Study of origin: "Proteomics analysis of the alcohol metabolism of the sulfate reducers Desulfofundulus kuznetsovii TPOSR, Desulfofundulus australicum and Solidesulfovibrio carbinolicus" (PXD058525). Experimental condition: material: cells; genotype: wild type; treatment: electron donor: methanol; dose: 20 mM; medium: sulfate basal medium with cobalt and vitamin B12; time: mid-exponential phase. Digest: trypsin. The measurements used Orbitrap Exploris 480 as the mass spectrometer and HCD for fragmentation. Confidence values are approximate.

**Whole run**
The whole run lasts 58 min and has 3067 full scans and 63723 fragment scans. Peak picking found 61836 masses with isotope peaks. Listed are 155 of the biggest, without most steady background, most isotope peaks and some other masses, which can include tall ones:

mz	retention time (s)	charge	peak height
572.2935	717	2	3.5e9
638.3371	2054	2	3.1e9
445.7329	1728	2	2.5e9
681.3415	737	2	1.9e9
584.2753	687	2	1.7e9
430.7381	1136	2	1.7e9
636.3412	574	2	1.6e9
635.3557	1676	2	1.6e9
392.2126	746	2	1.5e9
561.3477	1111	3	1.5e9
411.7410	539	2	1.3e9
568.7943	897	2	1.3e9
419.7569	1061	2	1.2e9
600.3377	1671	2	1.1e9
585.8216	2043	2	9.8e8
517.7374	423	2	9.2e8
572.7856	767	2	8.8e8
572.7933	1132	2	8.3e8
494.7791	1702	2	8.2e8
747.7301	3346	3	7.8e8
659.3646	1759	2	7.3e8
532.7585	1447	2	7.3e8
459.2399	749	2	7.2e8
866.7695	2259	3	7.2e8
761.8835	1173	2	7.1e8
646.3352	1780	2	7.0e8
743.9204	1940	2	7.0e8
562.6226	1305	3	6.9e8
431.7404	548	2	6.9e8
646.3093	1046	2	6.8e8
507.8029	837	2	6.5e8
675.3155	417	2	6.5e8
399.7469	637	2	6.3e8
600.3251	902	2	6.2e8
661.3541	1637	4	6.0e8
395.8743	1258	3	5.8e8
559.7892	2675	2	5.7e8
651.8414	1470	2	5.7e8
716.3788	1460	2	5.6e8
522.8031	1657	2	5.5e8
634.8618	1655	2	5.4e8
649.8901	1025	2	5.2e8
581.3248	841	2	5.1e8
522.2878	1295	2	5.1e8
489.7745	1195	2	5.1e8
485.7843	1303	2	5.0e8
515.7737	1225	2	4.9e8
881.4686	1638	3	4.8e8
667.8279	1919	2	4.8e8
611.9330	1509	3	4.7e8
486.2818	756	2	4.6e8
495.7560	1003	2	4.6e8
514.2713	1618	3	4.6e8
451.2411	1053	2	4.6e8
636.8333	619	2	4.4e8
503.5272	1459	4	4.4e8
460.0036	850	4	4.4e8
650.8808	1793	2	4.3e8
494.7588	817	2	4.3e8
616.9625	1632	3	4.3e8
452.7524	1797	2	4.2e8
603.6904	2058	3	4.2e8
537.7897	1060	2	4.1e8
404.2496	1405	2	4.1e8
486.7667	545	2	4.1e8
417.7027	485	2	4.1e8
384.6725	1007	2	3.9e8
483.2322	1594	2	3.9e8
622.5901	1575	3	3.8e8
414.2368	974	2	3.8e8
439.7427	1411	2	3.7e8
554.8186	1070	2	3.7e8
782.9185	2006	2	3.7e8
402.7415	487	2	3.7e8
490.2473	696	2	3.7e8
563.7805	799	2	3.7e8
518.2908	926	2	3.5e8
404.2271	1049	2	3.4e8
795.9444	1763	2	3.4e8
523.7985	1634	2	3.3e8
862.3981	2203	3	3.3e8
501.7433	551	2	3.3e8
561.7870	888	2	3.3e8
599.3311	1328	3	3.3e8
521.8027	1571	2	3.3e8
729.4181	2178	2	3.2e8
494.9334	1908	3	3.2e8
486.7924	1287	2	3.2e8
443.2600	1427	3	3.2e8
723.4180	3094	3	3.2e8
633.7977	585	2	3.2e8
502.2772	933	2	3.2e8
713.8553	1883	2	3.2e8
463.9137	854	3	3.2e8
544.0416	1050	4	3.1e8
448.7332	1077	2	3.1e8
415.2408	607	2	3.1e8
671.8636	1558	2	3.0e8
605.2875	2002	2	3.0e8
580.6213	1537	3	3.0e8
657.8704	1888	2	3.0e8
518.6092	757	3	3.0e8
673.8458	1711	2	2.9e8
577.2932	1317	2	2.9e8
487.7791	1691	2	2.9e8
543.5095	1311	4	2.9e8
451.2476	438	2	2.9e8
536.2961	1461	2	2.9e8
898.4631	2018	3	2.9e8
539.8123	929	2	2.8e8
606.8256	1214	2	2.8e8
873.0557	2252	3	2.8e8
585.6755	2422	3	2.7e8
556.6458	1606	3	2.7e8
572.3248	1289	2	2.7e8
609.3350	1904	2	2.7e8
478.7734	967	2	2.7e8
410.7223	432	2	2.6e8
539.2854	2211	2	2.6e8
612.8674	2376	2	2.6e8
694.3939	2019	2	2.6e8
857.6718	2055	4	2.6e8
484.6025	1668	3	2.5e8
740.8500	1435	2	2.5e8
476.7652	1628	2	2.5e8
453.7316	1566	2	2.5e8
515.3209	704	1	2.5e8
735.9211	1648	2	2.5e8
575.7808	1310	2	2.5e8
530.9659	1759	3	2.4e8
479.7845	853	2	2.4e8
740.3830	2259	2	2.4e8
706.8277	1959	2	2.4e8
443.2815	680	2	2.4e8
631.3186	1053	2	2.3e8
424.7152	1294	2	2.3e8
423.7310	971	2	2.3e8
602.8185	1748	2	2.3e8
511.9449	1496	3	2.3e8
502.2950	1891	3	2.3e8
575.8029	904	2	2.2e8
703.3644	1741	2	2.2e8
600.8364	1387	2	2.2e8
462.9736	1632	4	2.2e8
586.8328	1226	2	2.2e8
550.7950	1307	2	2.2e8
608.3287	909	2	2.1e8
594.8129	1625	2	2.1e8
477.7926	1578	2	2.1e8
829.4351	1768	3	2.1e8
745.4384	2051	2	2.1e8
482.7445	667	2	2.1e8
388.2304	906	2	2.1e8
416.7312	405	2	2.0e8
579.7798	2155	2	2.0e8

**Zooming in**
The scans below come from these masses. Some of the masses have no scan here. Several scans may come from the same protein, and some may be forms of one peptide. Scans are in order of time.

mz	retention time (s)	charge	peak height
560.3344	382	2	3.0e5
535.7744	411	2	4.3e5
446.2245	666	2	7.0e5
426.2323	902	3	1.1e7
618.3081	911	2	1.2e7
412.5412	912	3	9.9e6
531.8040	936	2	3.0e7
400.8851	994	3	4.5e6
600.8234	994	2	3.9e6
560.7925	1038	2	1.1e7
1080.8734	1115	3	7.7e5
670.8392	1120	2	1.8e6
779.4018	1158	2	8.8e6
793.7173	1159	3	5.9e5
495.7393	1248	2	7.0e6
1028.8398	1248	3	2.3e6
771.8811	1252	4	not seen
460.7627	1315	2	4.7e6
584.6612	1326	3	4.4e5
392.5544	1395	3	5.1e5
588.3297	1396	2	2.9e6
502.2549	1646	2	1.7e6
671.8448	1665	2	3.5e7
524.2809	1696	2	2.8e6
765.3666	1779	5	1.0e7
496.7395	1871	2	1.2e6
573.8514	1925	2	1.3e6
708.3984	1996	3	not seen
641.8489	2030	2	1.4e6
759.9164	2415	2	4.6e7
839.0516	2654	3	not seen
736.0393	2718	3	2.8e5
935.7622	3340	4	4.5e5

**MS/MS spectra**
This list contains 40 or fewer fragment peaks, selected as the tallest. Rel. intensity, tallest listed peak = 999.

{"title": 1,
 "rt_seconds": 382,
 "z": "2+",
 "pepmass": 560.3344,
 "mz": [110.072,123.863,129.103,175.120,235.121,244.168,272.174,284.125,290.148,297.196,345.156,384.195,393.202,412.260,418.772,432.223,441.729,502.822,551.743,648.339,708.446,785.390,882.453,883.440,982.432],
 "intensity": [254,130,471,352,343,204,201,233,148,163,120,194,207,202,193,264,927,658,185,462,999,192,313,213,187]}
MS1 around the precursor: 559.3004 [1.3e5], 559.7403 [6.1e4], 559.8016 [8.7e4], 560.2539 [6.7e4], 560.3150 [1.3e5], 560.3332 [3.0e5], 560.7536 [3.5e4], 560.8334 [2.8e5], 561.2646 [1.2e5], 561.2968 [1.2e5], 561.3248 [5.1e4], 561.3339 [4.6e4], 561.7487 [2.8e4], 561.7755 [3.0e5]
Putative IDs:
1. DPAKPAKPAPK | 0.90
Assignments: 708.446 -> y7; 502.822 -> y10^2; 129.103 -> y1-H2O; 284.125 -> b3; 244.168 -> y2; 412.260 -> y4; 418.772 -> y8^2; 297.196 -> y3-H2O

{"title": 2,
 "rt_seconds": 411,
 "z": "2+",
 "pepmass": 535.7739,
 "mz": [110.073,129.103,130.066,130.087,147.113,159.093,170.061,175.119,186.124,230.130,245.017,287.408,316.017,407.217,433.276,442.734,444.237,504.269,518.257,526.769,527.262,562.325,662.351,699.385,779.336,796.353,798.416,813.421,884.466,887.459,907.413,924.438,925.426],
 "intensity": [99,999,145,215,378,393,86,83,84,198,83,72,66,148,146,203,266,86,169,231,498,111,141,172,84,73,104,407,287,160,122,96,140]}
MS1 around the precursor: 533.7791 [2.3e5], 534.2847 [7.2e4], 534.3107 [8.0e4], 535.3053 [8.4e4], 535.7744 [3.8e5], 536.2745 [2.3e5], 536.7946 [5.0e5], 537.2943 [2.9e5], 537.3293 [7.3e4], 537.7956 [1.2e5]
Putative IDs:
1. WANHETGKK | 0.99
Assignments: 129.103 -> y1-H2O; 527.262 -> prec-NH3^2; 813.421 -> y7; 159.093 -> W immonium; 147.113 -> y1; 884.466 -> y8; 526.769 -> prec-H2O^2; 130.087 -> y1-NH3; 442.734 -> y8^2; 230.130 -> a2; 699.385 -> y6; 407.217 -> y7^2; 433.276 -> y4; 907.413 -> b8-NH3; 562.325 -> y5; 110.073 -> H immonium; 924.438 -> b8; 186.124 -> GK internal; 796.353 -> b7

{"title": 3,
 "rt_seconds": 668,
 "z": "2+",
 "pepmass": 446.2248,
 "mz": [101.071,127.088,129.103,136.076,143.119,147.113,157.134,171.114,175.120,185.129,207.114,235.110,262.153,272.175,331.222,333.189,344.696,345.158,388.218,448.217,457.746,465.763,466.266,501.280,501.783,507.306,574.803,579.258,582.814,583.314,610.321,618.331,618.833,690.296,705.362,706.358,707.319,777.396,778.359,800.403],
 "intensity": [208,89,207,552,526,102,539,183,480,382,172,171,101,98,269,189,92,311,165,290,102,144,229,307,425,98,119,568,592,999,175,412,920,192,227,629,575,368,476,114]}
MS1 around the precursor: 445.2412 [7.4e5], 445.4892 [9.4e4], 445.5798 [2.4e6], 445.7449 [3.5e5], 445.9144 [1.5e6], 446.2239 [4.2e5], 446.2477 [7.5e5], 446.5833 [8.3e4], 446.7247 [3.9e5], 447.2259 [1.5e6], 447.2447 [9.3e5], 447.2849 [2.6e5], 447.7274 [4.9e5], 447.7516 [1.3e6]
Putative IDs:
1. LAQMDASR | 0.99
Assignments: 707.319 -> y6; 579.258 -> y5; 157.134 -> a2; 175.120 -> y1; 778.359 -> y7; 185.129 -> b2; 345.158 -> y6-H2O^2; 448.217 -> y4; 101.071 -> Q immonium; 690.296 -> y6-NH3; 333.189 -> y3; 262.153 -> y2

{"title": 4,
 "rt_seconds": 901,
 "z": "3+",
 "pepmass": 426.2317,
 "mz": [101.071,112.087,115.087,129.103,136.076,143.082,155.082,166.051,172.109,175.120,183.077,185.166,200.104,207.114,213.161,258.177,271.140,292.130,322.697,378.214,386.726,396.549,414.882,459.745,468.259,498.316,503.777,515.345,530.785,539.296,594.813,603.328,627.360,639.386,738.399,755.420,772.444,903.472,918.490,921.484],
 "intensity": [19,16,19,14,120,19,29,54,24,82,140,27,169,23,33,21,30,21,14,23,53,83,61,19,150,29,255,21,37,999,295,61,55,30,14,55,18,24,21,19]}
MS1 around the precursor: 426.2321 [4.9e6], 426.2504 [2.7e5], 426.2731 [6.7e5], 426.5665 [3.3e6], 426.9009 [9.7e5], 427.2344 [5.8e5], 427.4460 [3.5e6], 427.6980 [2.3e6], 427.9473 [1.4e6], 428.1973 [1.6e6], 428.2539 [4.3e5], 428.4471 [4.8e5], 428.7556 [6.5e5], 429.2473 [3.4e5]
Putative IDs:
1. AQAAYQEALRR | 0.99
Assignments: 539.296 -> y9^2; 594.813 -> y10-NH3^2; 503.777 -> y8^2; 200.104 -> b2; 468.259 -> y7^2; 183.077 -> b2-NH3; 136.076 -> Y immonium; 175.120 -> y1; 603.328 -> y10^2; 627.360 -> y5-NH3; 755.420 -> y6-NH3; 386.726 -> y6^2; 530.785 -> y9-NH3^2; 271.140 -> b3; 498.316 -> y4-NH3; 172.109 -> a2; 378.214 -> y6-NH3^2; 918.490 -> y7-NH3; 258.177 -> y4^2; 515.345 -> y4; 292.130 -> YQ internal; 143.082 -> AA internal; 459.745 -> y7-NH3^2; 115.087 -> AA-CO internal; 101.071 -> Q immonium; 772.444 -> y6; 112.087 -> R-NH3 immonium; 322.697 -> y5^2

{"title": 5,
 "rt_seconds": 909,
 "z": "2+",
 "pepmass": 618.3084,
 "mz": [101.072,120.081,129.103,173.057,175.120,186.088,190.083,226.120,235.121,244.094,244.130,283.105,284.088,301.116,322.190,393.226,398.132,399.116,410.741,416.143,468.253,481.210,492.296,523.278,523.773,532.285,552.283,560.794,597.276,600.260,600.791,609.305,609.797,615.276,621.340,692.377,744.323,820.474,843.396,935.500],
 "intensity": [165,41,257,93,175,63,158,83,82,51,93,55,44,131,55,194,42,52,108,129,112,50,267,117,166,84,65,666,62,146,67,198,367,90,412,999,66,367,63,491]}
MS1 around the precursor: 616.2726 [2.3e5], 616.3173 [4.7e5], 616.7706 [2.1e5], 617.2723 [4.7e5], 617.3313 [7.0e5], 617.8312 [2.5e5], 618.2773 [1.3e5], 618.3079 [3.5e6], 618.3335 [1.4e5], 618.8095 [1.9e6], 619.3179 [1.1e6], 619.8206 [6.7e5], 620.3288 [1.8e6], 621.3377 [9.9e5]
Putative IDs:
1. DGQDKAEVAFR | 0.99
Assignments: 692.377 -> y6; 560.794 -> y10^2; 935.500 -> y8; 621.340 -> y5; 609.797 -> prec-NH3^2; 820.474 -> y7; 492.296 -> y4; 609.305 -> prec-H2O^2; 393.226 -> y3; 175.120 -> y1; 523.773 -> y9-NH3^2; 101.072 -> Q immonium; 301.116 -> b3; 416.143 -> b4; 523.278 -> y9-H2O^2; 468.253 -> y8^2; 410.741 -> y7^2; 173.057 -> b2; 244.130 -> DK internal; 615.276 -> b6; 532.285 -> y9^2; 744.323 -> b7; 552.283 -> y10-NH3^2; 843.396 -> b8; 186.088 -> GQ internal; 322.190 -> y2; 283.105 -> b3-H2O; 399.116 -> b4-NH3; 244.094 -> QD internal; 284.088 -> b3-NH3; 398.132 -> b4-H2O; 120.081 -> F immonium

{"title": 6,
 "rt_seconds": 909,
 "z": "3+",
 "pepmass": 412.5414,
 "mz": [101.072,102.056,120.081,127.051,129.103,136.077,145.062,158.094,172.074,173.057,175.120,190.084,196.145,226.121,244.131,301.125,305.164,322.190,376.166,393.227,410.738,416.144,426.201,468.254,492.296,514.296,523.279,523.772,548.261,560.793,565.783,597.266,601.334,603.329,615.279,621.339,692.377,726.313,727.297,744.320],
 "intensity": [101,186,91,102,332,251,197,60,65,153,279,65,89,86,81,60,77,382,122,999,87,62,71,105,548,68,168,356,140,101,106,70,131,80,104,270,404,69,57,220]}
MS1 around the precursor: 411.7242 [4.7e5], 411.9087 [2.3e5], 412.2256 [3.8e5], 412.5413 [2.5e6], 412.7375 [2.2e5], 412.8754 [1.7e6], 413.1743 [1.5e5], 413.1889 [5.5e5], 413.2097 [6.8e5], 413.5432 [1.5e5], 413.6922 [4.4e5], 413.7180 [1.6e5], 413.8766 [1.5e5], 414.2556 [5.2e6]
The same neutral mass as scan 5, at another charge and at about the same time. The peaks in common include scan 5's y2, y3, y4, y5, y6, y7^2, y8^2 and y10^2.
Putative IDs:
1. DGQDKAEVAFR | 0.99
Assignments: 393.227 -> y3; 492.296 -> y4; 692.377 -> y6; 322.190 -> y2; 523.772 -> y9-NH3^2; 175.120 -> y1; 621.339 -> y5; 744.320 -> b7; 145.062 -> a2; 102.056 -> E immonium; 523.279 -> y9-H2O^2; 173.057 -> b2; 468.254 -> y8^2; 615.279 -> b6; 560.793 -> y10^2; 101.072 -> Q immonium; 120.081 -> F immonium; 410.738 -> y7^2; 244.131 -> DK internal; 603.329 -> y5-H2O; 305.164 -> y2-NH3; 597.266 -> b6-H2O; 726.313 -> b7-H2O; 416.144 -> b4; 158.094 -> y1-NH3; 727.297 -> b7-NH3

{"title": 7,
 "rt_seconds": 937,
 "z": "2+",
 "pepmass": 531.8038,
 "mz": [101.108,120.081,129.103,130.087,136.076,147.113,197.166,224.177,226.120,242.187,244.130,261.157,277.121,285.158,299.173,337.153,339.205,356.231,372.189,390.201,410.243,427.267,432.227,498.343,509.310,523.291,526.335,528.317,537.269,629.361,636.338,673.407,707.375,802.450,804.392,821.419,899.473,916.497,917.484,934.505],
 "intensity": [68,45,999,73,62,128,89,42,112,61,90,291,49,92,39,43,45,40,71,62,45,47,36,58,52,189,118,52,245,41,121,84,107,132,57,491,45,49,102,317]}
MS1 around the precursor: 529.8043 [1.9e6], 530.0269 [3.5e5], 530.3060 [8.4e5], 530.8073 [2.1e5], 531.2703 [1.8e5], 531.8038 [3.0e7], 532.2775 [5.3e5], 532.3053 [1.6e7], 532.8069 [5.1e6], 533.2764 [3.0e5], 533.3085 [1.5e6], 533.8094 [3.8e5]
Putative IDs:
1. KLNAVFENK | 0.99
Assignments: 129.103 -> y1-H2O; 821.419 -> y7; 934.505 -> y8; 261.157 -> y2; 537.269 -> y4; 523.291 -> prec-NH3^2; 802.450 -> b7; 147.113 -> y1; 636.338 -> y5; 526.335 -> b5; 707.375 -> y6; 917.484 -> y8-NH3; 285.158 -> NAV internal; 244.130 -> y2-NH3; 673.407 -> b6; 130.087 -> y1-NH3; 372.189 -> y3-H2O; 101.108 -> a1; 390.201 -> y3; 242.187 -> b2; 498.343 -> a5; 804.392 -> y7-NH3; 509.310 -> b5-NH3; 277.121 -> FE internal; 916.497 -> b8; 427.267 -> b4; 899.473 -> b8-NH3; 410.243 -> b4-NH3; 339.205 -> b3-NH3; 120.081 -> F immonium; 224.177 -> b2-H2O; 356.231 -> b3; 299.173 -> LNA internal; 432.227 -> NAVF internal

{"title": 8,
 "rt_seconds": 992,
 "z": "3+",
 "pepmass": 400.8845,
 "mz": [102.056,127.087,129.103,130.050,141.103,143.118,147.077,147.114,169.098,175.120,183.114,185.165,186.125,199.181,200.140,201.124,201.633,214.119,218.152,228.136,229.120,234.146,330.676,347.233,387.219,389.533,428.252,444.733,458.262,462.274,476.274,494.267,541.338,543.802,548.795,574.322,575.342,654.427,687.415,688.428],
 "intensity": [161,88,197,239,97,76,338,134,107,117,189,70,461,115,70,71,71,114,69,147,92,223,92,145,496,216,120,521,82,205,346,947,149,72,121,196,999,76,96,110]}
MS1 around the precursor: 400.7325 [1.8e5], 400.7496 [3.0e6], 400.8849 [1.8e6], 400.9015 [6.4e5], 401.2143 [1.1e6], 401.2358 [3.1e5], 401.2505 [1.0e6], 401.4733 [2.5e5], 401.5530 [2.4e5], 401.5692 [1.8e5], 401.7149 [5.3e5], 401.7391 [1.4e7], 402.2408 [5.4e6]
Putative IDs:
1. NVVDLEEARR | 0.99
Assignments: 494.267 -> y8^2; 444.733 -> y7^2; 387.219 -> y6^2; 186.125 -> a2; 102.056 -> E immonium; 175.120 -> y1; 214.119 -> b2; 330.676 -> y5^2; 543.802 -> y9^2; 201.633 -> y3^2
Likely co-fragmented peptide: GGIVEISK [z=2] - 147.114 -> y1; 228.136 -> b3; 234.146 -> y2; 347.233 -> y3; 476.274 -> y4; 575.342 -> y5; 688.428 -> y6

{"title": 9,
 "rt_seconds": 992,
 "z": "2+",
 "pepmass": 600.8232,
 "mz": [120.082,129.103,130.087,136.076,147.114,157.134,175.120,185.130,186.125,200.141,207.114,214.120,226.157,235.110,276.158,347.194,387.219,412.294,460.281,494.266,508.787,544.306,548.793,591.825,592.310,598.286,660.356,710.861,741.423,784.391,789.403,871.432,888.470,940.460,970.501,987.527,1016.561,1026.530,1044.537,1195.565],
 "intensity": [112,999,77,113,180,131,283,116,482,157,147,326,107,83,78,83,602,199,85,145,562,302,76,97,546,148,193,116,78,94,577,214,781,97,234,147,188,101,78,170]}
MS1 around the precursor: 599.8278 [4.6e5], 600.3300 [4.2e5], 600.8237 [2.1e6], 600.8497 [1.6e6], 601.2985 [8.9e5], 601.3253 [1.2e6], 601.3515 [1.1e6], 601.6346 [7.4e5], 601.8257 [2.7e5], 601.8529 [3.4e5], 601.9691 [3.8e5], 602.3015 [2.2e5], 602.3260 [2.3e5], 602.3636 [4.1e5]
Same neutral mass as scan 8, at another charge and at about the same time. Recurring here: scan 8's b2, y1, y6^2 and y8^2.
Putative IDs:
1. NVVDLEEARR | 0.90
Assignments: 387.219 -> y6^2; 592.310 -> prec-NH3^2; 186.125 -> a2; 214.120 -> b2; 175.120 -> y1; 970.501 -> y8-NH3; 871.432 -> y7-NH3; 987.527 -> y8; 494.266 -> y8^2; 1026.530 -> b9
Likely co-fragmented peptide: LAKVEAELAEK [z=2] - 147.114 -> y1; 185.130 -> b2; 276.158 -> y2; 347.194 -> y3; 412.294 -> b4; 460.281 -> y4; 660.356 -> y6; 741.423 -> b7; 789.403 -> y7; 888.470 -> y8; 1016.561 -> y9

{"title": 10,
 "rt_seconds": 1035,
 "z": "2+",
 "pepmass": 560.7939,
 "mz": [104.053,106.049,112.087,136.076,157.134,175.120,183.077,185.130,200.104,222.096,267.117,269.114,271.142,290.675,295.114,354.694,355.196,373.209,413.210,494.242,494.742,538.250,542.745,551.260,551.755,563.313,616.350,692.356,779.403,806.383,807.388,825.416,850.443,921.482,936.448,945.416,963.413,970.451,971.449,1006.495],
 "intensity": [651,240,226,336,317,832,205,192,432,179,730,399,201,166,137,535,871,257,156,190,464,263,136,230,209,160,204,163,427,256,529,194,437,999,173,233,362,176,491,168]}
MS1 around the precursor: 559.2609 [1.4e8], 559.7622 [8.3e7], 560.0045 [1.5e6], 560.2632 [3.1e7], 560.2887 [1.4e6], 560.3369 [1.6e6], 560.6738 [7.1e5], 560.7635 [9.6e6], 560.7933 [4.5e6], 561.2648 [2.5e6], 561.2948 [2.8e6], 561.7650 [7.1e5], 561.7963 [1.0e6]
Against scan 4, this peptide measures about 156.10 Da lighter. The peaks in common include that scan's b2, b3 and y1. Shifted by that mass: that scan's y6 to 616.350 (y5 here).
Putative IDs:
1. AQAAYQEALR | 0.99
Assignments: 921.482 -> y8; 175.120 -> y1; 850.443 -> y7; 200.104 -> b2; 779.403 -> y6; 136.076 -> Y immonium; 112.087 -> R-NH3 immonium; 183.077 -> b2-NH3; 616.350 -> y5; 271.142 -> b3

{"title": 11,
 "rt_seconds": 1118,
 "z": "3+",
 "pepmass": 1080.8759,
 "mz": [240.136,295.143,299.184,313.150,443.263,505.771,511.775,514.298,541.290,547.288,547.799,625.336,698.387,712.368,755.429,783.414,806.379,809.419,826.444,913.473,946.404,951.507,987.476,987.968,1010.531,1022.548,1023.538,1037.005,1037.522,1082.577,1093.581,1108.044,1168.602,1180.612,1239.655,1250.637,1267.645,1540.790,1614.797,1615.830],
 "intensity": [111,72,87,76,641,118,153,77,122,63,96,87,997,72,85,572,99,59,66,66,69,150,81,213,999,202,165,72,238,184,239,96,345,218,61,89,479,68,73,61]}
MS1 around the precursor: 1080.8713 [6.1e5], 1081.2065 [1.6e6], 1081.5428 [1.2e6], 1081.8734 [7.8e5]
Putative IDs:
1. RAAPAASSAPAAASSPSYSGSNLSAPSQPSAPAGAK | 0.99
Assignments: 1010.531 -> y11; 698.387 -> y8; 443.263 -> y5; 783.414 -> b9; 1267.645 -> b15; 1168.602 -> y13; 1093.581 -> b13; 1180.612 -> b14; 1022.548 -> b12; 511.775 -> b12^2; 951.507 -> b11; 541.290 -> y12^2; 505.771 -> y11^2; 240.136 -> AAP internal; 299.184 -> b3; 987.476 -> y21^2; 514.298 -> y6; 313.150 -> PSQ internal; 1614.797 -> b18; 295.143 -> PSQ-H2O internal; 1037.005 -> b23^2; 913.473 -> y10; 826.444 -> y9; 547.288 -> b13^2; 1239.655 -> a15; 809.419 -> y9-NH3

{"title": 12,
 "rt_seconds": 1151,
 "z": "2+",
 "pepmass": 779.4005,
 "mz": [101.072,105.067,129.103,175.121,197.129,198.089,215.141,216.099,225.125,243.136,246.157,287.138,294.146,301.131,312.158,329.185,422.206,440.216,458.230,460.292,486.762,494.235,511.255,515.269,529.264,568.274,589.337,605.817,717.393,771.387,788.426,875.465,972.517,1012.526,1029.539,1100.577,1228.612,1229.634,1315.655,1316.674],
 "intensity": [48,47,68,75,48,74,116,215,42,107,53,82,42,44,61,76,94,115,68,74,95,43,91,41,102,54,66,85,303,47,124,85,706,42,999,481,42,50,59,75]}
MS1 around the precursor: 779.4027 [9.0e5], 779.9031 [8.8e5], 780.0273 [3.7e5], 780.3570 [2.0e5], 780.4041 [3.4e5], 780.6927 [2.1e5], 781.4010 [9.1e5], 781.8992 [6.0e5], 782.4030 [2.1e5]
Putative IDs:
1. ELSQAGPSAGAETLAR | 0.99
Assignments: 1029.539 -> y11; 972.517 -> y10; 1100.577 -> y12; 717.393 -> y7; 216.099 -> SQ internal; 788.426 -> y8; 215.141 -> a2; 440.216 -> b4-H2O; 243.136 -> b2; 529.264 -> b5; 486.762 -> y10^2; 511.255 -> b5-H2O; 605.817 -> y13-H2O^2; 875.465 -> y9; 287.138 -> SQA internal; 329.185 -> LSQ internal; 175.121 -> y1; 198.089 -> SQ-H2O internal; 460.292 -> y4; 458.230 -> b4; 589.337 -> y5; 312.158 -> b3-H2O; 1315.655 -> y14; 568.274 -> b6-H2O; 246.157 -> y2; 101.072 -> Q immonium; 225.125 -> b2-H2O; 1012.526 -> y11-NH3; 515.269 -> y11^2

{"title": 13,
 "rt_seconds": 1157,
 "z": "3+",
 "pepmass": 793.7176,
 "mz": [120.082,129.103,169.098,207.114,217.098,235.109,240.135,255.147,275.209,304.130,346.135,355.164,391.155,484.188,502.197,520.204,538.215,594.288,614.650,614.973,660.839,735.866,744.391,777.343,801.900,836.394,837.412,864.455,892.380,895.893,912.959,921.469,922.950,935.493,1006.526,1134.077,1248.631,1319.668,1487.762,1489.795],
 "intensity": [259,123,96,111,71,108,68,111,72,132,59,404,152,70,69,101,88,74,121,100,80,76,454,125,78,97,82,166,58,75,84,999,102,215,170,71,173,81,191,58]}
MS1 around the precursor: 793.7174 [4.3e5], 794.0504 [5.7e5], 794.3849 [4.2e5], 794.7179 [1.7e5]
Putative IDs:
1. FSSSEPAADPAAGNAAAGNAAFEKK | 0.90
Assignments: 921.469 -> y20^2; 744.391 -> y16^2; 355.164 -> PAAD internal; 120.082 -> F immonium; 935.493 -> y9; 1487.762 -> y16; 1248.631 -> y13; 1006.526 -> y10; 864.455 -> y8; 391.155 -> b4-H2O; 304.130 -> b3-H2O; 777.343 -> b8; 129.103 -> y1-H2O; 207.114 -> a2; 235.109 -> b2; 520.204 -> b5-H2O; 169.098 -> PA internal; 538.215 -> b5; 912.959 -> y20-NH3^2; 837.412 -> y18^2; 1319.668 -> y14; 801.900 -> y17^2; 735.866 -> y16-NH3^2; 275.209 -> y2; 217.098 -> b2-H2O; 240.135 -> PAA internal; 892.380 -> b9

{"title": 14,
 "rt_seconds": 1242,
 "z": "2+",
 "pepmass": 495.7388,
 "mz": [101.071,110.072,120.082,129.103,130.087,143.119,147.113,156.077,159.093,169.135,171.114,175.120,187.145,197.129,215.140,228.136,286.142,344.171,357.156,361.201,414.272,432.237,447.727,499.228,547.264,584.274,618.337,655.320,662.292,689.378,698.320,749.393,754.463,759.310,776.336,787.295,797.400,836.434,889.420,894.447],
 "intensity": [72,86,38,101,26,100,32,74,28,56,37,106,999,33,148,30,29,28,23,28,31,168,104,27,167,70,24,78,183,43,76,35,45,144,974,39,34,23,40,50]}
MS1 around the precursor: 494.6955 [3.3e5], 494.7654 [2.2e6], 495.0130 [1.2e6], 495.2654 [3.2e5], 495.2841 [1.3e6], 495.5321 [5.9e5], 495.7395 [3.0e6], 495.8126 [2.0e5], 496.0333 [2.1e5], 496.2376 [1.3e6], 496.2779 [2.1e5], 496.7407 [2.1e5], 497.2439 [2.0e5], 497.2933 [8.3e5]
Putative IDs:
1. TLNDDAWR | 0.99
Assignments: 187.145 -> a2; 776.336 -> y6; 662.292 -> y5; 432.237 -> y3; 547.264 -> y4; 215.140 -> b2; 759.310 -> y6-NH3; 175.120 -> y1; 889.420 -> y7; 197.129 -> b2-H2O; 228.136 -> LN internal; 344.171 -> y2-NH3; 361.201 -> y2; 159.093 -> W immonium

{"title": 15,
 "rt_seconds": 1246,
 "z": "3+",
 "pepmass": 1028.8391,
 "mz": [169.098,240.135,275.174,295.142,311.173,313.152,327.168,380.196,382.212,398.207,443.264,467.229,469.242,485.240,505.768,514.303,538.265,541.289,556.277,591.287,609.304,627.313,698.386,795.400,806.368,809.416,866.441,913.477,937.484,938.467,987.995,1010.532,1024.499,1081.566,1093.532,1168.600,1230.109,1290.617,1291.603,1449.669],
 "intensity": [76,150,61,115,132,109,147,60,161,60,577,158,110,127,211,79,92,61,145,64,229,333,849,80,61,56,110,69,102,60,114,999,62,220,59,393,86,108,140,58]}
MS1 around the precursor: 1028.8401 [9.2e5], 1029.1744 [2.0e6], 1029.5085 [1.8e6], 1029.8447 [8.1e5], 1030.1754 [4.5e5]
Against scan 11, the neutral mass is about 156.11 Da lighter. Recurring here: that scan's y5, y6, y8, y10, y11, y11^2, y12^2 and y13. Moved by the same mass: that scan's b9 to 627.313 (b8 here), b11 to 795.400 (b10 here), b12 to 866.441 (b11 here), b13 to 937.484 (b12 here).
Putative IDs:
1. AAPAASSAPAAASSPSYSGSNLSAPSQPSAPAGAK | 0.99
Assignments: 1010.532 -> y11; 698.386 -> y8; 443.264 -> y5; 1168.600 -> y13; 627.313 -> b8; 609.304 -> b8-H2O; 1081.566 -> y12; 505.768 -> y11^2; 382.212 -> b5; 240.135 -> b3; 327.168 -> PAAS internal; 556.277 -> b7; 311.173 -> b4; 485.240 -> PAASSA internal; 295.142 -> PSQ-H2O internal; 469.242 -> b6; 866.441 -> b11; 313.152 -> PSQ internal; 937.484 -> b12; 538.265 -> b7-H2O; 795.400 -> b10; 514.303 -> y6; 169.098 -> AP internal; 913.477 -> y10; 275.174 -> y3; 541.289 -> y12^2; 398.207 -> PAAAS internal; 1093.532 -> b14-H2O; 809.416 -> y9-NH3

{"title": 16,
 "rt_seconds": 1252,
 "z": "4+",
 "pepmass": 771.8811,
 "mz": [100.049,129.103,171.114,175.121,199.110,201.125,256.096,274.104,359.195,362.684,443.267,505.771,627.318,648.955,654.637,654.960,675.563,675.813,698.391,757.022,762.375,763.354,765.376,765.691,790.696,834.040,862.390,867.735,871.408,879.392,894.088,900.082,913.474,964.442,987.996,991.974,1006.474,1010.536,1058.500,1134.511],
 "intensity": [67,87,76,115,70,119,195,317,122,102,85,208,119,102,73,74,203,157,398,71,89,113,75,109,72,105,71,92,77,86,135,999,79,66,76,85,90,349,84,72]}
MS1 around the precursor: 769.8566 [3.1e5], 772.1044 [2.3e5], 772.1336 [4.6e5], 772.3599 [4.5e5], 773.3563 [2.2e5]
Same neutral mass as scan 15, in a different charge state and at about the same time. The peaks in common include that scan's b8, y5, y8, y10, y11 and y11^2.
Putative IDs:
1. AAPAASSAPAAASSPSYSGSNLSAPSQPSAPAGAK | 0.60
Assignments: 698.391 -> y8; 1010.536 -> y11; 505.771 -> y11^2; 627.318 -> b8; 201.125 -> y2-NH3; 129.103 -> y1-H2O; 443.267 -> y5; 913.474 -> y10

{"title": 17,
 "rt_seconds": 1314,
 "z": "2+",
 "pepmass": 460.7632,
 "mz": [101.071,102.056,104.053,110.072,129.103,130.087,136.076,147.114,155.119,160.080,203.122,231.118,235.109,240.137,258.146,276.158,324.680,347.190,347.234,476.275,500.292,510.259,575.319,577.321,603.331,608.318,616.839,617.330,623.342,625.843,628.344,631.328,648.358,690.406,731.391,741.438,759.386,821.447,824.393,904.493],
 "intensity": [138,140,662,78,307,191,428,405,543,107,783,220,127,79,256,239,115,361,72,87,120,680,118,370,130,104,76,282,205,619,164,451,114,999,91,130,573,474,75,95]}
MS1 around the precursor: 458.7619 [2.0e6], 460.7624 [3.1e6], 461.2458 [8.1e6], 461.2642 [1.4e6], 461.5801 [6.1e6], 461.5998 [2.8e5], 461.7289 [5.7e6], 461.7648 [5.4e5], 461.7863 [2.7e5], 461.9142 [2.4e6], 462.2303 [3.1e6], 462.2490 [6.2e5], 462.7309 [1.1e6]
Putative IDs:
1. VMLTESLK | 0.99
Assignments: 690.406 -> y6; 203.122 -> a2; 104.053 -> M immonium; 821.447 -> y7; 147.114 -> y1; 577.321 -> y5; 129.103 -> y1-H2O; 231.118 -> b2; 130.087 -> y1-NH3; 102.056 -> E immonium; 476.275 -> y4; 347.234 -> y3
Likely co-fragmented peptide: MTRLEQIYAEK [z=3] - 276.158 -> y2; 510.259 -> y4; 623.342 -> y5; 631.328 -> b5; 759.386 -> b6

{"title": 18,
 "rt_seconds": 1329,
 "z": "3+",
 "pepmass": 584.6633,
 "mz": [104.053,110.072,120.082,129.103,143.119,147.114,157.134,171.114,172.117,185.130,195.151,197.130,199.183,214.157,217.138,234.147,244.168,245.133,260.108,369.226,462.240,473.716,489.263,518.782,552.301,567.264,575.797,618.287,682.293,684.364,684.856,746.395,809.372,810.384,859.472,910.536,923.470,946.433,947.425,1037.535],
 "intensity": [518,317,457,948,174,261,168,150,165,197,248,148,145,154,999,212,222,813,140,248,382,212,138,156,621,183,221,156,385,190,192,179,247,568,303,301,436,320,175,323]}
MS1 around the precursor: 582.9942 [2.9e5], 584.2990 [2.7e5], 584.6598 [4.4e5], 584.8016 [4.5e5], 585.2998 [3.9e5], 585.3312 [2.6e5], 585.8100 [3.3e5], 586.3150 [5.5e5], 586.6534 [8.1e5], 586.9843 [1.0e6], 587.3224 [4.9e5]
Putative IDs: not identified

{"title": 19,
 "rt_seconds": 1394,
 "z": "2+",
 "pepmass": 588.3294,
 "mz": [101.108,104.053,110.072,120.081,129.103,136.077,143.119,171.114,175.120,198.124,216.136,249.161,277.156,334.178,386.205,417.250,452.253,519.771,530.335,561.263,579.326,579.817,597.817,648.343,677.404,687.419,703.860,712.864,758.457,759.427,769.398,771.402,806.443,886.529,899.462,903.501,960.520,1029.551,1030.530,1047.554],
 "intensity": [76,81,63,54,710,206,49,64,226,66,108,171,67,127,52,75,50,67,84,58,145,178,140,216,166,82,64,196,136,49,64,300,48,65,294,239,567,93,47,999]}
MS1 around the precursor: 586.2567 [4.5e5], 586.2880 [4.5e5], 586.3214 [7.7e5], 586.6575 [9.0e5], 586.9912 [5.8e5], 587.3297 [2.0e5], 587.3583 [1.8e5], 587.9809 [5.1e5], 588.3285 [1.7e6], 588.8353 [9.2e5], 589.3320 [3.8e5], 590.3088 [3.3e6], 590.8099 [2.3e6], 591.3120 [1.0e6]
Putative IDs:
1. KSGPEFILER | 0.99
Assignments: 1047.554 -> y9; 960.520 -> y8; 903.501 -> y7; 175.120 -> y1; 579.817 -> prec-NH3^2; 677.404 -> y5; 579.326 -> prec-H2O^2; 216.136 -> b2; 1029.551 -> y9-H2O; 530.335 -> y4; 101.108 -> a1; 417.250 -> y3; 198.124 -> b2-H2O; 120.081 -> F immonium; 452.253 -> y7^2; 806.443 -> y6; 1030.530 -> y9-NH3
Likely co-fragmented peptide: YLGAPLGEEAR [z=2] - 277.156 -> b2; 334.178 -> b3; 561.263 -> y5; 771.402 -> y7; 899.462 -> y9

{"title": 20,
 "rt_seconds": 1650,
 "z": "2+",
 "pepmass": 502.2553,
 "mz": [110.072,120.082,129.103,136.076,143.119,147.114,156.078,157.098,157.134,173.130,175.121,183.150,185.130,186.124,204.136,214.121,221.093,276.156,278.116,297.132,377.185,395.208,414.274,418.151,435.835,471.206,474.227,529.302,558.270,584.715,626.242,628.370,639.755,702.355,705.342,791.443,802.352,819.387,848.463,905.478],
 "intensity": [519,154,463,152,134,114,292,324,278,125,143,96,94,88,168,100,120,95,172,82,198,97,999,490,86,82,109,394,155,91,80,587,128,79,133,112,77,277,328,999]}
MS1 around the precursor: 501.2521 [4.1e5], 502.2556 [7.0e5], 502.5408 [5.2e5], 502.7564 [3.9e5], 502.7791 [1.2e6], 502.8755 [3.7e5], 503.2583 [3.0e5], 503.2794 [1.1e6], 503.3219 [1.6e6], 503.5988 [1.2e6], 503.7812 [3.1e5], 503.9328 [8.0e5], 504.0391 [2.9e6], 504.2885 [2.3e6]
Putative IDs:
1. ALNFYYGR | 0.99
Assignments: 157.134 -> a2; 819.387 -> y6; 558.270 -> y4; 120.082 -> F immonium; 136.076 -> Y immonium; 175.121 -> y1; 705.342 -> y5; 395.208 -> y3; 185.130 -> b2; 802.352 -> y6-NH3

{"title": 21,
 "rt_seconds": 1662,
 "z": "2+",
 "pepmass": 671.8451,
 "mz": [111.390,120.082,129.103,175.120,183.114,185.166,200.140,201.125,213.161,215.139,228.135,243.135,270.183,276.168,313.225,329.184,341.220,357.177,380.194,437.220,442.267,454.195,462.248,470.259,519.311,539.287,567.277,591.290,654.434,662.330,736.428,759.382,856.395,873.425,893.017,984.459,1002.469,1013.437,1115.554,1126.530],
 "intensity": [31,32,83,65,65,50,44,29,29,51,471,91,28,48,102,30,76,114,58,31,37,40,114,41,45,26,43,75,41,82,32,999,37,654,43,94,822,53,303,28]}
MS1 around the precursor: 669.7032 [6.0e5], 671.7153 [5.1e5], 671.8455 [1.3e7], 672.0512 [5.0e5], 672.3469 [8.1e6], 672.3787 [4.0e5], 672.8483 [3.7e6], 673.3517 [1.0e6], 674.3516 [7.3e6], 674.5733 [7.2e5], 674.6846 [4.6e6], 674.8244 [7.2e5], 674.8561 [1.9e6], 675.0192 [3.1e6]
Putative IDs:
1. AGVIENPAEWTR | 0.99
Assignments: 759.382 -> y6; 1002.469 -> y8; 873.425 -> y7; 228.135 -> b3; 1115.554 -> y9; 357.177 -> IEN internal; 462.248 -> y3; 313.225 -> a4; 984.459 -> y8-H2O; 243.135 -> IE internal; 662.330 -> y5; 341.220 -> b4; 591.290 -> y4; 175.120 -> y1; 380.194 -> y6^2; 215.139 -> IE-CO internal; 185.166 -> VI-CO internal; 276.168 -> y2; 200.140 -> a3; 567.277 -> b6-NH3; 470.259 -> b5; 856.395 -> y7-NH3; 442.267 -> a5; 437.220 -> y7^2; 213.161 -> VI internal; 270.183 -> GVI internal

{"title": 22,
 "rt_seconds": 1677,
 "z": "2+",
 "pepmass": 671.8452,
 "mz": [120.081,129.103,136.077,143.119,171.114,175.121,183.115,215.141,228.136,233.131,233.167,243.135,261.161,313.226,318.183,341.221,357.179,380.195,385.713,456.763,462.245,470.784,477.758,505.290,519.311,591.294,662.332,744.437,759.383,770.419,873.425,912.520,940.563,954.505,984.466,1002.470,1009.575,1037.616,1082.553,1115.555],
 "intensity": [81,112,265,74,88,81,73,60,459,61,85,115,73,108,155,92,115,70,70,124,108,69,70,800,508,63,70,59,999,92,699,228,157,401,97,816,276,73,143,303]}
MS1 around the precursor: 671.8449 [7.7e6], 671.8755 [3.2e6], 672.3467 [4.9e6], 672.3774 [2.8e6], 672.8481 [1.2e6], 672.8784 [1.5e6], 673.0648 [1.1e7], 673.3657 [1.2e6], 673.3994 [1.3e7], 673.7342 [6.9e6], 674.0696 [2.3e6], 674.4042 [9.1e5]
Same precursor as scan 21 and at about the same time. Recurring here: that scan's y3, y4, y5, y6, y6^2, y7, y8 and y9.
Putative IDs:
1. AGVIENPAEWTR | 0.99
Assignments: 759.383 -> y6; 1002.470 -> y8; 873.425 -> y7; 228.136 -> b3; 1115.555 -> y9; 243.135 -> IE internal; 357.179 -> IEN internal; 462.245 -> y3; 313.226 -> a4; 984.466 -> y8-H2O; 341.221 -> b4; 175.121 -> y1; 662.332 -> y5; 380.195 -> y6^2; 591.294 -> y4; 215.141 -> IE-CO internal

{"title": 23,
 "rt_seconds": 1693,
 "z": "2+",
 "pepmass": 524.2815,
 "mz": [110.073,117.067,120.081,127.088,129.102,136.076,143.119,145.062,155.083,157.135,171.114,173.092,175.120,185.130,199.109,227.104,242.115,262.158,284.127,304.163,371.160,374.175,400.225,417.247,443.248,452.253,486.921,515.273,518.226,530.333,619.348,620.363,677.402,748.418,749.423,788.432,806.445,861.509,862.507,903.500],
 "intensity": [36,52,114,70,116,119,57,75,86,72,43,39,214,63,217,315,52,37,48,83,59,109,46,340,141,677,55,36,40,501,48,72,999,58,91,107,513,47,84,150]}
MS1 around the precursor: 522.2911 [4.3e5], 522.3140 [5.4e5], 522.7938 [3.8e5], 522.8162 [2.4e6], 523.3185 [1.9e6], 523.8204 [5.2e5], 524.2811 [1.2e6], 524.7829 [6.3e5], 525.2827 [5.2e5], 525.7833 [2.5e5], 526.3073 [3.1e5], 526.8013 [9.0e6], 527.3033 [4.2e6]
Compared with scan 19, this peptide measures about 128.10 Da lighter. The peaks in common include scan 19's y1, y3, y4, y5, y6, y7 and y7^2.
Putative IDs:
1. SGPEFILER | 0.99
Assignments: 677.402 -> y5; 452.253 -> y7^2; 806.445 -> y6; 530.333 -> y4; 417.247 -> y3; 227.104 -> PE internal; 199.109 -> PE-CO internal; 175.120 -> y1; 903.500 -> y7; 443.248 -> y7-H2O^2; 120.081 -> F immonium; 374.175 -> PEF internal; 788.432 -> y6-H2O; 155.083 -> GP internal; 304.163 -> y2; 145.062 -> b2; 127.088 -> GP-CO internal; 371.160 -> b4; 117.067 -> a2; 242.115 -> b3; 284.127 -> GPE internal; 400.225 -> y3-NH3; 518.226 -> b5; 515.273 -> prec-H2O^2

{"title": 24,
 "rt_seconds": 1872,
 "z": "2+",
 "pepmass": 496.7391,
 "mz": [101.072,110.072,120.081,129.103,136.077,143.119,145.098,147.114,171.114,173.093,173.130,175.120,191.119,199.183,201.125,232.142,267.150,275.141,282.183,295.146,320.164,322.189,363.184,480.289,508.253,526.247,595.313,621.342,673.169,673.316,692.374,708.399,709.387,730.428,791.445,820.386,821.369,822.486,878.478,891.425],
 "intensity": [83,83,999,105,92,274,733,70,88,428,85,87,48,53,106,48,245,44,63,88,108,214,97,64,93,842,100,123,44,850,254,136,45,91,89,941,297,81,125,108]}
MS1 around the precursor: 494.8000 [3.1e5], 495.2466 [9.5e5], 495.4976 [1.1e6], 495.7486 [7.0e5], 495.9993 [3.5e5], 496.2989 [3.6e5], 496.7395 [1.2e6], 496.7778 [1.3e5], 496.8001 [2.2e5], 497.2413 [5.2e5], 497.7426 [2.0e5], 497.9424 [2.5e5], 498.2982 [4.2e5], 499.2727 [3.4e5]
Putative IDs:
1. TAFFYMGR | 0.99
Assignments: 120.081 -> F immonium; 820.386 -> y6; 673.316 -> y5; 526.247 -> y4; 145.098 -> a2; 173.093 -> b2; 267.150 -> FF-CO internal; 891.425 -> y7; 320.164 -> b3; 363.184 -> y3; 136.077 -> Y immonium; 295.146 -> FF internal; 175.120 -> y1; 232.142 -> y2
Likely co-fragmented peptide: LSVALADFR [z=2] - 201.125 -> b2; 322.189 -> y2; 508.253 -> y4; 621.342 -> y5; 692.374 -> y6; 791.445 -> y7; 878.478 -> y8

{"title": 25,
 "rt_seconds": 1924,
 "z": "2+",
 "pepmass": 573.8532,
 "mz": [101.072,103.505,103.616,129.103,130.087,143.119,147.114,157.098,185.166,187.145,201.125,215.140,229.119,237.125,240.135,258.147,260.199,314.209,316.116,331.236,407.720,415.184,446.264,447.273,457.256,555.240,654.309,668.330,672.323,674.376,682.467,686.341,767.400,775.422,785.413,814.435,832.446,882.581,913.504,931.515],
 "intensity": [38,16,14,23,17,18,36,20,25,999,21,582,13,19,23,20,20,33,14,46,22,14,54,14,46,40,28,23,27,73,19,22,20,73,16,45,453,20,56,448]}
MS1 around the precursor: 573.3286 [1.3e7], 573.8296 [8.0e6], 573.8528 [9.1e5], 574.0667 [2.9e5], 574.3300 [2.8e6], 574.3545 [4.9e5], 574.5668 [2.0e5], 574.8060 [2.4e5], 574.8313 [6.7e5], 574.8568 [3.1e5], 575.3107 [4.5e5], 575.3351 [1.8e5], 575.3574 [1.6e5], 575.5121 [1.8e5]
Putative IDs:
1. TYTVILPIAR | 0.60
Assignments: 882.581 -> y8; 237.125 -> a2; 682.467 -> y6
Likely co-fragmented peptide: TLVGTVEDAIK [z=2] - 147.114 -> y1; 215.140 -> b2; 260.199 -> y2; 314.209 -> b3; 331.236 -> y3; 446.264 -> y4; 674.376 -> y6; 775.422 -> y7; 832.446 -> y8; 931.515 -> y9

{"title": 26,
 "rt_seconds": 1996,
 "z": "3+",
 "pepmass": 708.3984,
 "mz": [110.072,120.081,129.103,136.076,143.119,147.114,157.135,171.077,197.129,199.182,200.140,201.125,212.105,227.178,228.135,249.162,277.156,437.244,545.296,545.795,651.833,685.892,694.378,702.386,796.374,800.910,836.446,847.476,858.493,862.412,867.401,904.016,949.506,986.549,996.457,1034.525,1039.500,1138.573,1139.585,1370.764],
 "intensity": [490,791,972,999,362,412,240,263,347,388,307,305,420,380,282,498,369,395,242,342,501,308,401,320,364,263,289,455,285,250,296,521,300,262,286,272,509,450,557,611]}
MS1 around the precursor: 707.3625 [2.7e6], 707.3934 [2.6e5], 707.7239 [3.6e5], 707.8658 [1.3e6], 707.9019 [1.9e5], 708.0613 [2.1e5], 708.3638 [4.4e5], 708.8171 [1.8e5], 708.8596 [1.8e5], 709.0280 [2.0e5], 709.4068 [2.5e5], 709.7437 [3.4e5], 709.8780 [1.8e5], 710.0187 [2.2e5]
Putative IDs: no reliable match

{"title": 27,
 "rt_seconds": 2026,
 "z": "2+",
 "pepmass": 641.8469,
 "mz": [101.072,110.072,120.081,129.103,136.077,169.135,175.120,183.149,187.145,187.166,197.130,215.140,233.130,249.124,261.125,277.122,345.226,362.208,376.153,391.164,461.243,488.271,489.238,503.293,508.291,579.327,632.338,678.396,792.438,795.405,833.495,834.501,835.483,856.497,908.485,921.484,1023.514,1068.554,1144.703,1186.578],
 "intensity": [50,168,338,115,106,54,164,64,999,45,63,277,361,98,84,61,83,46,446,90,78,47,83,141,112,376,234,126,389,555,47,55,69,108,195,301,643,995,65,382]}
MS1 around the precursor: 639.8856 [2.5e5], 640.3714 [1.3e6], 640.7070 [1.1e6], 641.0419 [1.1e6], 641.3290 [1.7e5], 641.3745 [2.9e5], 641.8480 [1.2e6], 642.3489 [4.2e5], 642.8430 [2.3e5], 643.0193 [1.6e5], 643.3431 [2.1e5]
Putative IDs:
1. TIFENVAYGLR | 0.99
Assignments: 187.145 -> a2; 1068.554 -> y9; 792.438 -> y7; 579.327 -> y5; 120.081 -> F immonium; 921.484 -> y8; 215.140 -> b2; 175.120 -> y1; 678.396 -> y6; 508.291 -> y4; 136.077 -> Y immonium; 391.164 -> FEN internal; 345.226 -> y3; 461.243 -> y8^2; 197.130 -> b2-H2O; 362.208 -> b3

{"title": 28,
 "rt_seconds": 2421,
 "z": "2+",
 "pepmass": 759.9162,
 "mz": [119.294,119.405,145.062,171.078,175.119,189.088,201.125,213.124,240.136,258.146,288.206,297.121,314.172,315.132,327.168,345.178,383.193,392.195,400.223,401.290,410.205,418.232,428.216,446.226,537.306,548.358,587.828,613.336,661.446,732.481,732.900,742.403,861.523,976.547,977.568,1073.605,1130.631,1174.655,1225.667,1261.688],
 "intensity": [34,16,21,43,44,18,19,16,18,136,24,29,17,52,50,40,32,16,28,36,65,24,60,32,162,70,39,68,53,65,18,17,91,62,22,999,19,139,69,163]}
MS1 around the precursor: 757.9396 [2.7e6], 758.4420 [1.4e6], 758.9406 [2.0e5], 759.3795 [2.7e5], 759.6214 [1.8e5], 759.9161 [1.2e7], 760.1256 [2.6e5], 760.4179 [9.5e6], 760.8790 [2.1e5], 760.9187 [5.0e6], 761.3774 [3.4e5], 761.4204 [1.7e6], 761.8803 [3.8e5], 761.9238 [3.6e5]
Putative IDs:
1. SGLSTPDEALFLIR | 0.99
Assignments: 1073.605 -> y9; 1261.688 -> y11; 537.306 -> y9^2; 1174.655 -> y10; 258.146 -> b3; 861.523 -> y7; 548.358 -> y4; 732.481 -> y6; 976.547 -> y8; 428.216 -> b5-H2O; 661.446 -> y5; 327.168 -> b4-H2O; 175.119 -> y1; 171.078 -> ST-H2O internal; 345.178 -> b4; 587.828 -> y10^2; 401.290 -> y3; 446.226 -> b5; 288.206 -> y2; 418.232 -> a5; 145.062 -> b2; 201.125 -> LS internal; 189.088 -> ST internal; 240.136 -> b3-H2O; 314.172 -> EAL internal

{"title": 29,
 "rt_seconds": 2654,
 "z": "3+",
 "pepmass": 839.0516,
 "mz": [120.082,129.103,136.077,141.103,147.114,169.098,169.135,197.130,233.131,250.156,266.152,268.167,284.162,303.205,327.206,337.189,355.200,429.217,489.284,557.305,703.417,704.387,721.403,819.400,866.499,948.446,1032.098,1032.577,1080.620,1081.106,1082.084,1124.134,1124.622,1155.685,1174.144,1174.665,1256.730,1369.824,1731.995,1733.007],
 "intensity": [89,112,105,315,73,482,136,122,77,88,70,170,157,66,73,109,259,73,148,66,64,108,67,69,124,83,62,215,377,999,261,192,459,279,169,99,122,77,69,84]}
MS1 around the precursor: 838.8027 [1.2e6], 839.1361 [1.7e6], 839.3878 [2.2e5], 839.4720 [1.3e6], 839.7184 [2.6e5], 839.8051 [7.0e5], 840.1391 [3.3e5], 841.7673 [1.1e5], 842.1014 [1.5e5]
Putative IDs:
1. LGHGPDFDFYMSSLEDFPGEVR | 0.60
Assignments: 136.077 -> Y immonium; 120.082 -> F immonium; 948.446 -> y8; 819.400 -> y7; 557.305 -> y5
Likely co-fragmented peptide: APVSPPAYPHQLTPELLTLWGVK [z=3] - 147.114 -> y1; 169.098 -> b2; 268.167 -> b3; 303.205 -> y3; 355.200 -> b4; 489.284 -> y4; 703.417 -> y6; 1256.730 -> y11

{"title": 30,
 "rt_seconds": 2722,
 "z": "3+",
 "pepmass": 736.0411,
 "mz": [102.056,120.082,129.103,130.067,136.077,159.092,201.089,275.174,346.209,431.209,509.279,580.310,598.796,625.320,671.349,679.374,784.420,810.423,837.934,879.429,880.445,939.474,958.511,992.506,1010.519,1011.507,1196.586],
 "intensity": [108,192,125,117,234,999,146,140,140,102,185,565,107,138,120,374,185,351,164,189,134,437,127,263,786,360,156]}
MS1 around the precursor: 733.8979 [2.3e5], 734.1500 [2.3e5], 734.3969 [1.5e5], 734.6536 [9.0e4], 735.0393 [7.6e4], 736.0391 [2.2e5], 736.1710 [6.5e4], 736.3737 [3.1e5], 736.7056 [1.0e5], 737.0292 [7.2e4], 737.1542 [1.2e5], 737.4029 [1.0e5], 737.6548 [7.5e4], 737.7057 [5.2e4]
Putative IDs:
1. EPGKGLDEALWAEMVAYAGAK | 0.90
Assignments: 159.092 -> W immonium; 1010.519 -> b10; 580.310 -> y6; 939.474 -> y9; 679.374 -> y7; 810.423 -> y8; 992.506 -> b10-H2O; 136.077 -> Y immonium; 879.429 -> b9-H2O; 509.279 -> y5; 1196.586 -> b11; 201.089 -> EA internal; 346.209 -> y4; 275.174 -> y3; 625.320 -> b12-H2O^2; 129.103 -> y1-H2O; 102.056 -> a1; 598.796 -> b11^2

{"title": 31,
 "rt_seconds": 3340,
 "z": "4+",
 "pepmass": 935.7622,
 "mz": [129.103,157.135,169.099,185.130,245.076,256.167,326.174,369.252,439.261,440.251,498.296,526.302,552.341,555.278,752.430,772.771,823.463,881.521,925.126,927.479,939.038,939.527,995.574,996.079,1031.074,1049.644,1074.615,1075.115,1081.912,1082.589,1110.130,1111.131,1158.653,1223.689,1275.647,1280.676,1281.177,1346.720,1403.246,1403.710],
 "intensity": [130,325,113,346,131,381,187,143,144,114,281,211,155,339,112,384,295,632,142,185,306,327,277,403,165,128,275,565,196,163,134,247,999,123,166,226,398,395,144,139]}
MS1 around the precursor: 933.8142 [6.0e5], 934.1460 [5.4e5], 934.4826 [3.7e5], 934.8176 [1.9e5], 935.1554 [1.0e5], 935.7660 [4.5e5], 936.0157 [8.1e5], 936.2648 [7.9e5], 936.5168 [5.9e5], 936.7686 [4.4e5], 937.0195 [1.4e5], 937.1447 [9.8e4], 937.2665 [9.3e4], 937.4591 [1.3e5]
Putative IDs:
1. ALAIEPEVILMDEPASALDPIATQKIEELIHELK | 0.90
Assignments: 1158.653 -> y21^2; 881.521 -> y7; 1075.115 -> y19^2 iso1; 996.079 -> y17^2 iso1; 772.771 -> y21^3; 256.167 -> b3; 185.130 -> b2; 555.278 -> PASALD internal; 157.135 -> a2; 939.038 -> y16^2; 823.463 -> b8; 498.296 -> b5; 995.574 -> y17^2; 1074.615 -> y19^2; 526.302 -> y4; 326.174 -> PEV internal; 552.341 -> PEVIL internal; 439.261 -> PEVI internal; 369.252 -> b4; 1110.130 -> y20^2; 245.076 -> DE internal; 129.103 -> y1-H2O; 440.251 -> PASAL internal; 169.099 -> PA internal

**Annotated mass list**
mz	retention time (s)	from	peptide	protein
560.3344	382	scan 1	DPAKPAKPAPK	Uncharacterized protein (A0A4P6HQ51)
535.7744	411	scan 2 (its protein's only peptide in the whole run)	WANHETGKK	Flavorubredoxin (A0A1M6G5M6) (rests on one peptide)
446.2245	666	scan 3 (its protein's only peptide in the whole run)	LAQMDASR	HTH-type transcriptional regulatory protein TyrR (A0A4P6HKK3) (rests on one peptide)
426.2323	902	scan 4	AQAAYQEALRR	Uncharacterized protein (A0A4P6HQ51)
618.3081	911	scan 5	DGQDKAEVAFR	Uncharacterized protein (A0A4P6HQ51)
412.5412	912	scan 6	DGQDKAEVAFR	Uncharacterized protein (A0A4P6HQ51)
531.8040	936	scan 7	KLNAVFENK	Ketose-bisphosphate aldolase (A0A4P6HPT9)
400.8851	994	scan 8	NVVDLEEARR	Glycosyl transferase family 1 domain-containing protein (A0A4V0YRF0)
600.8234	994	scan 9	NVVDLEEARR	Glycosyl transferase family 1 domain-containing protein (A0A4V0YRF0)
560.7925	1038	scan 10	AQAAYQEALR	Uncharacterized protein (A0A4P6HQ51)
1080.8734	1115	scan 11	RAAPAASSAPAAASSPSYSGSNLSAPSQPSAPAGAK	Uncharacterized protein (A0A4P6HQ51)
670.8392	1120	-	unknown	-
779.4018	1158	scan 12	ELSQAGPSAGAETLAR	Uncharacterized protein (A0A4P6HQ51)
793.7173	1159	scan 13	FSSSEPAADPAAGNAAAGNAAFEKK	Uncharacterized protein (A0A4P6HQ51)
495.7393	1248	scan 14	TLNDDAWR	Glycosyl transferase family 1 domain-containing protein (A0A4V0YRF0)
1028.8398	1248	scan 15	AAPAASSAPAAASSPSYSGSNLSAPSQPSAPAGAK	Uncharacterized protein (A0A4P6HQ51)
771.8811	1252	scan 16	AAPAASSAPAAASSPSYSGSNLSAPSQPSAPAGAK (uncertain)	Uncharacterized protein (A0A4P6HQ51), if the peptide is right
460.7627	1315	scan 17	VMLTESLK	Glycosyl transferase family 1 domain-containing protein (A0A4V0YRF0)
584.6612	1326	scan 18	unknown	-
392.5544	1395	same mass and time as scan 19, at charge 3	KSGPEFILER	Glycosyl transferase family 1 domain-containing protein (A0A4V0YRF0)
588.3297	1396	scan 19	KSGPEFILER	Glycosyl transferase family 1 domain-containing protein (A0A4V0YRF0)
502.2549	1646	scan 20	ALNFYYGR	Phosphate ABC transporter ATP-binding protein (A0A4V0YRB6)
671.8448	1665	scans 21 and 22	AGVIENPAEWTR	Ketose-bisphosphate aldolase (A0A4P6HPT9)
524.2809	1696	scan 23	SGPEFILER	Glycosyl transferase family 1 domain-containing protein (A0A4V0YRF0)
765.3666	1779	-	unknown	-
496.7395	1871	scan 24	TAFFYMGR	Phosphate ABC transporter ATP-binding protein (A0A4V0YRB6)
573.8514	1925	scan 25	TYTVILPIAR (uncertain)	Glycosyl transferase family 1 domain-containing protein (A0A4V0YRF0), if the peptide is right
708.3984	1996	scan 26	unknown	-
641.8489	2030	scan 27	TIFENVAYGLR	Phosphate ABC transporter ATP-binding protein (A0A4V0YRB6)
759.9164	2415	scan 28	SGLSTPDEALFLIR	Ketose-bisphosphate aldolase (A0A4P6HPT9)
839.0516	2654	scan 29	LGHGPDFDFYMSSLEDFPGEVR (uncertain)	Glycosyl transferase family 1 domain-containing protein (A0A4V0YRF0), if the peptide is right
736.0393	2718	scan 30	EPGKGLDEALWAEMVAYAGAK	Ketose-bisphosphate aldolase (A0A4P6HPT9)
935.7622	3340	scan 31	ALAIEPEVILMDEPASALDPIATQKIEELIHELK	Phosphate ABC transporter ATP-binding protein (A0A4V0YRB6)

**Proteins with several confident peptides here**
- Scans 1, 4, 5, 6, 10, 11, 12, 13 and 15: 8 peptides of Uncharacterized protein (C3Y92_04460, A0A4P6HQ51, Solidesulfovibrio carbinolicus). These scans cover residues 27-51, 59-74, 82-92, 155-165 and 187-233 of its 240 residues. Scan 16 may belong here too.
- Scans 7, 21, 22, 28 and 30: 4 peptides of Ketose-bisphosphate aldolase (C3Y92_19605, A0A4P6HPT9, Solidesulfovibrio carbinolicus). These scans cover residues 184-197, 302-322, 331-339 and 392-403 of its 425 residues.
- Scans 8, 9, 14, 17, 19 and 23: 5 peptides of Glycosyl transferase family 1 domain-containing protein (C3Y92_19975, A0A4V0YRF0, Solidesulfovibrio carbinolicus). These scans cover residues 40-47, 150-159, 451-458 and 463-472 of its 491 residues. Scans 25 and 29 may belong here too.
- Scans 20, 24, 27 and 31: 4 peptides of Phosphate ABC transporter ATP-binding protein (C3Y92_19100, A0A4V0YRB6, Solidesulfovibrio carbinolicus). These scans cover residues 11-18, 102-112, 163-196 and 218-225 of its 253 residues.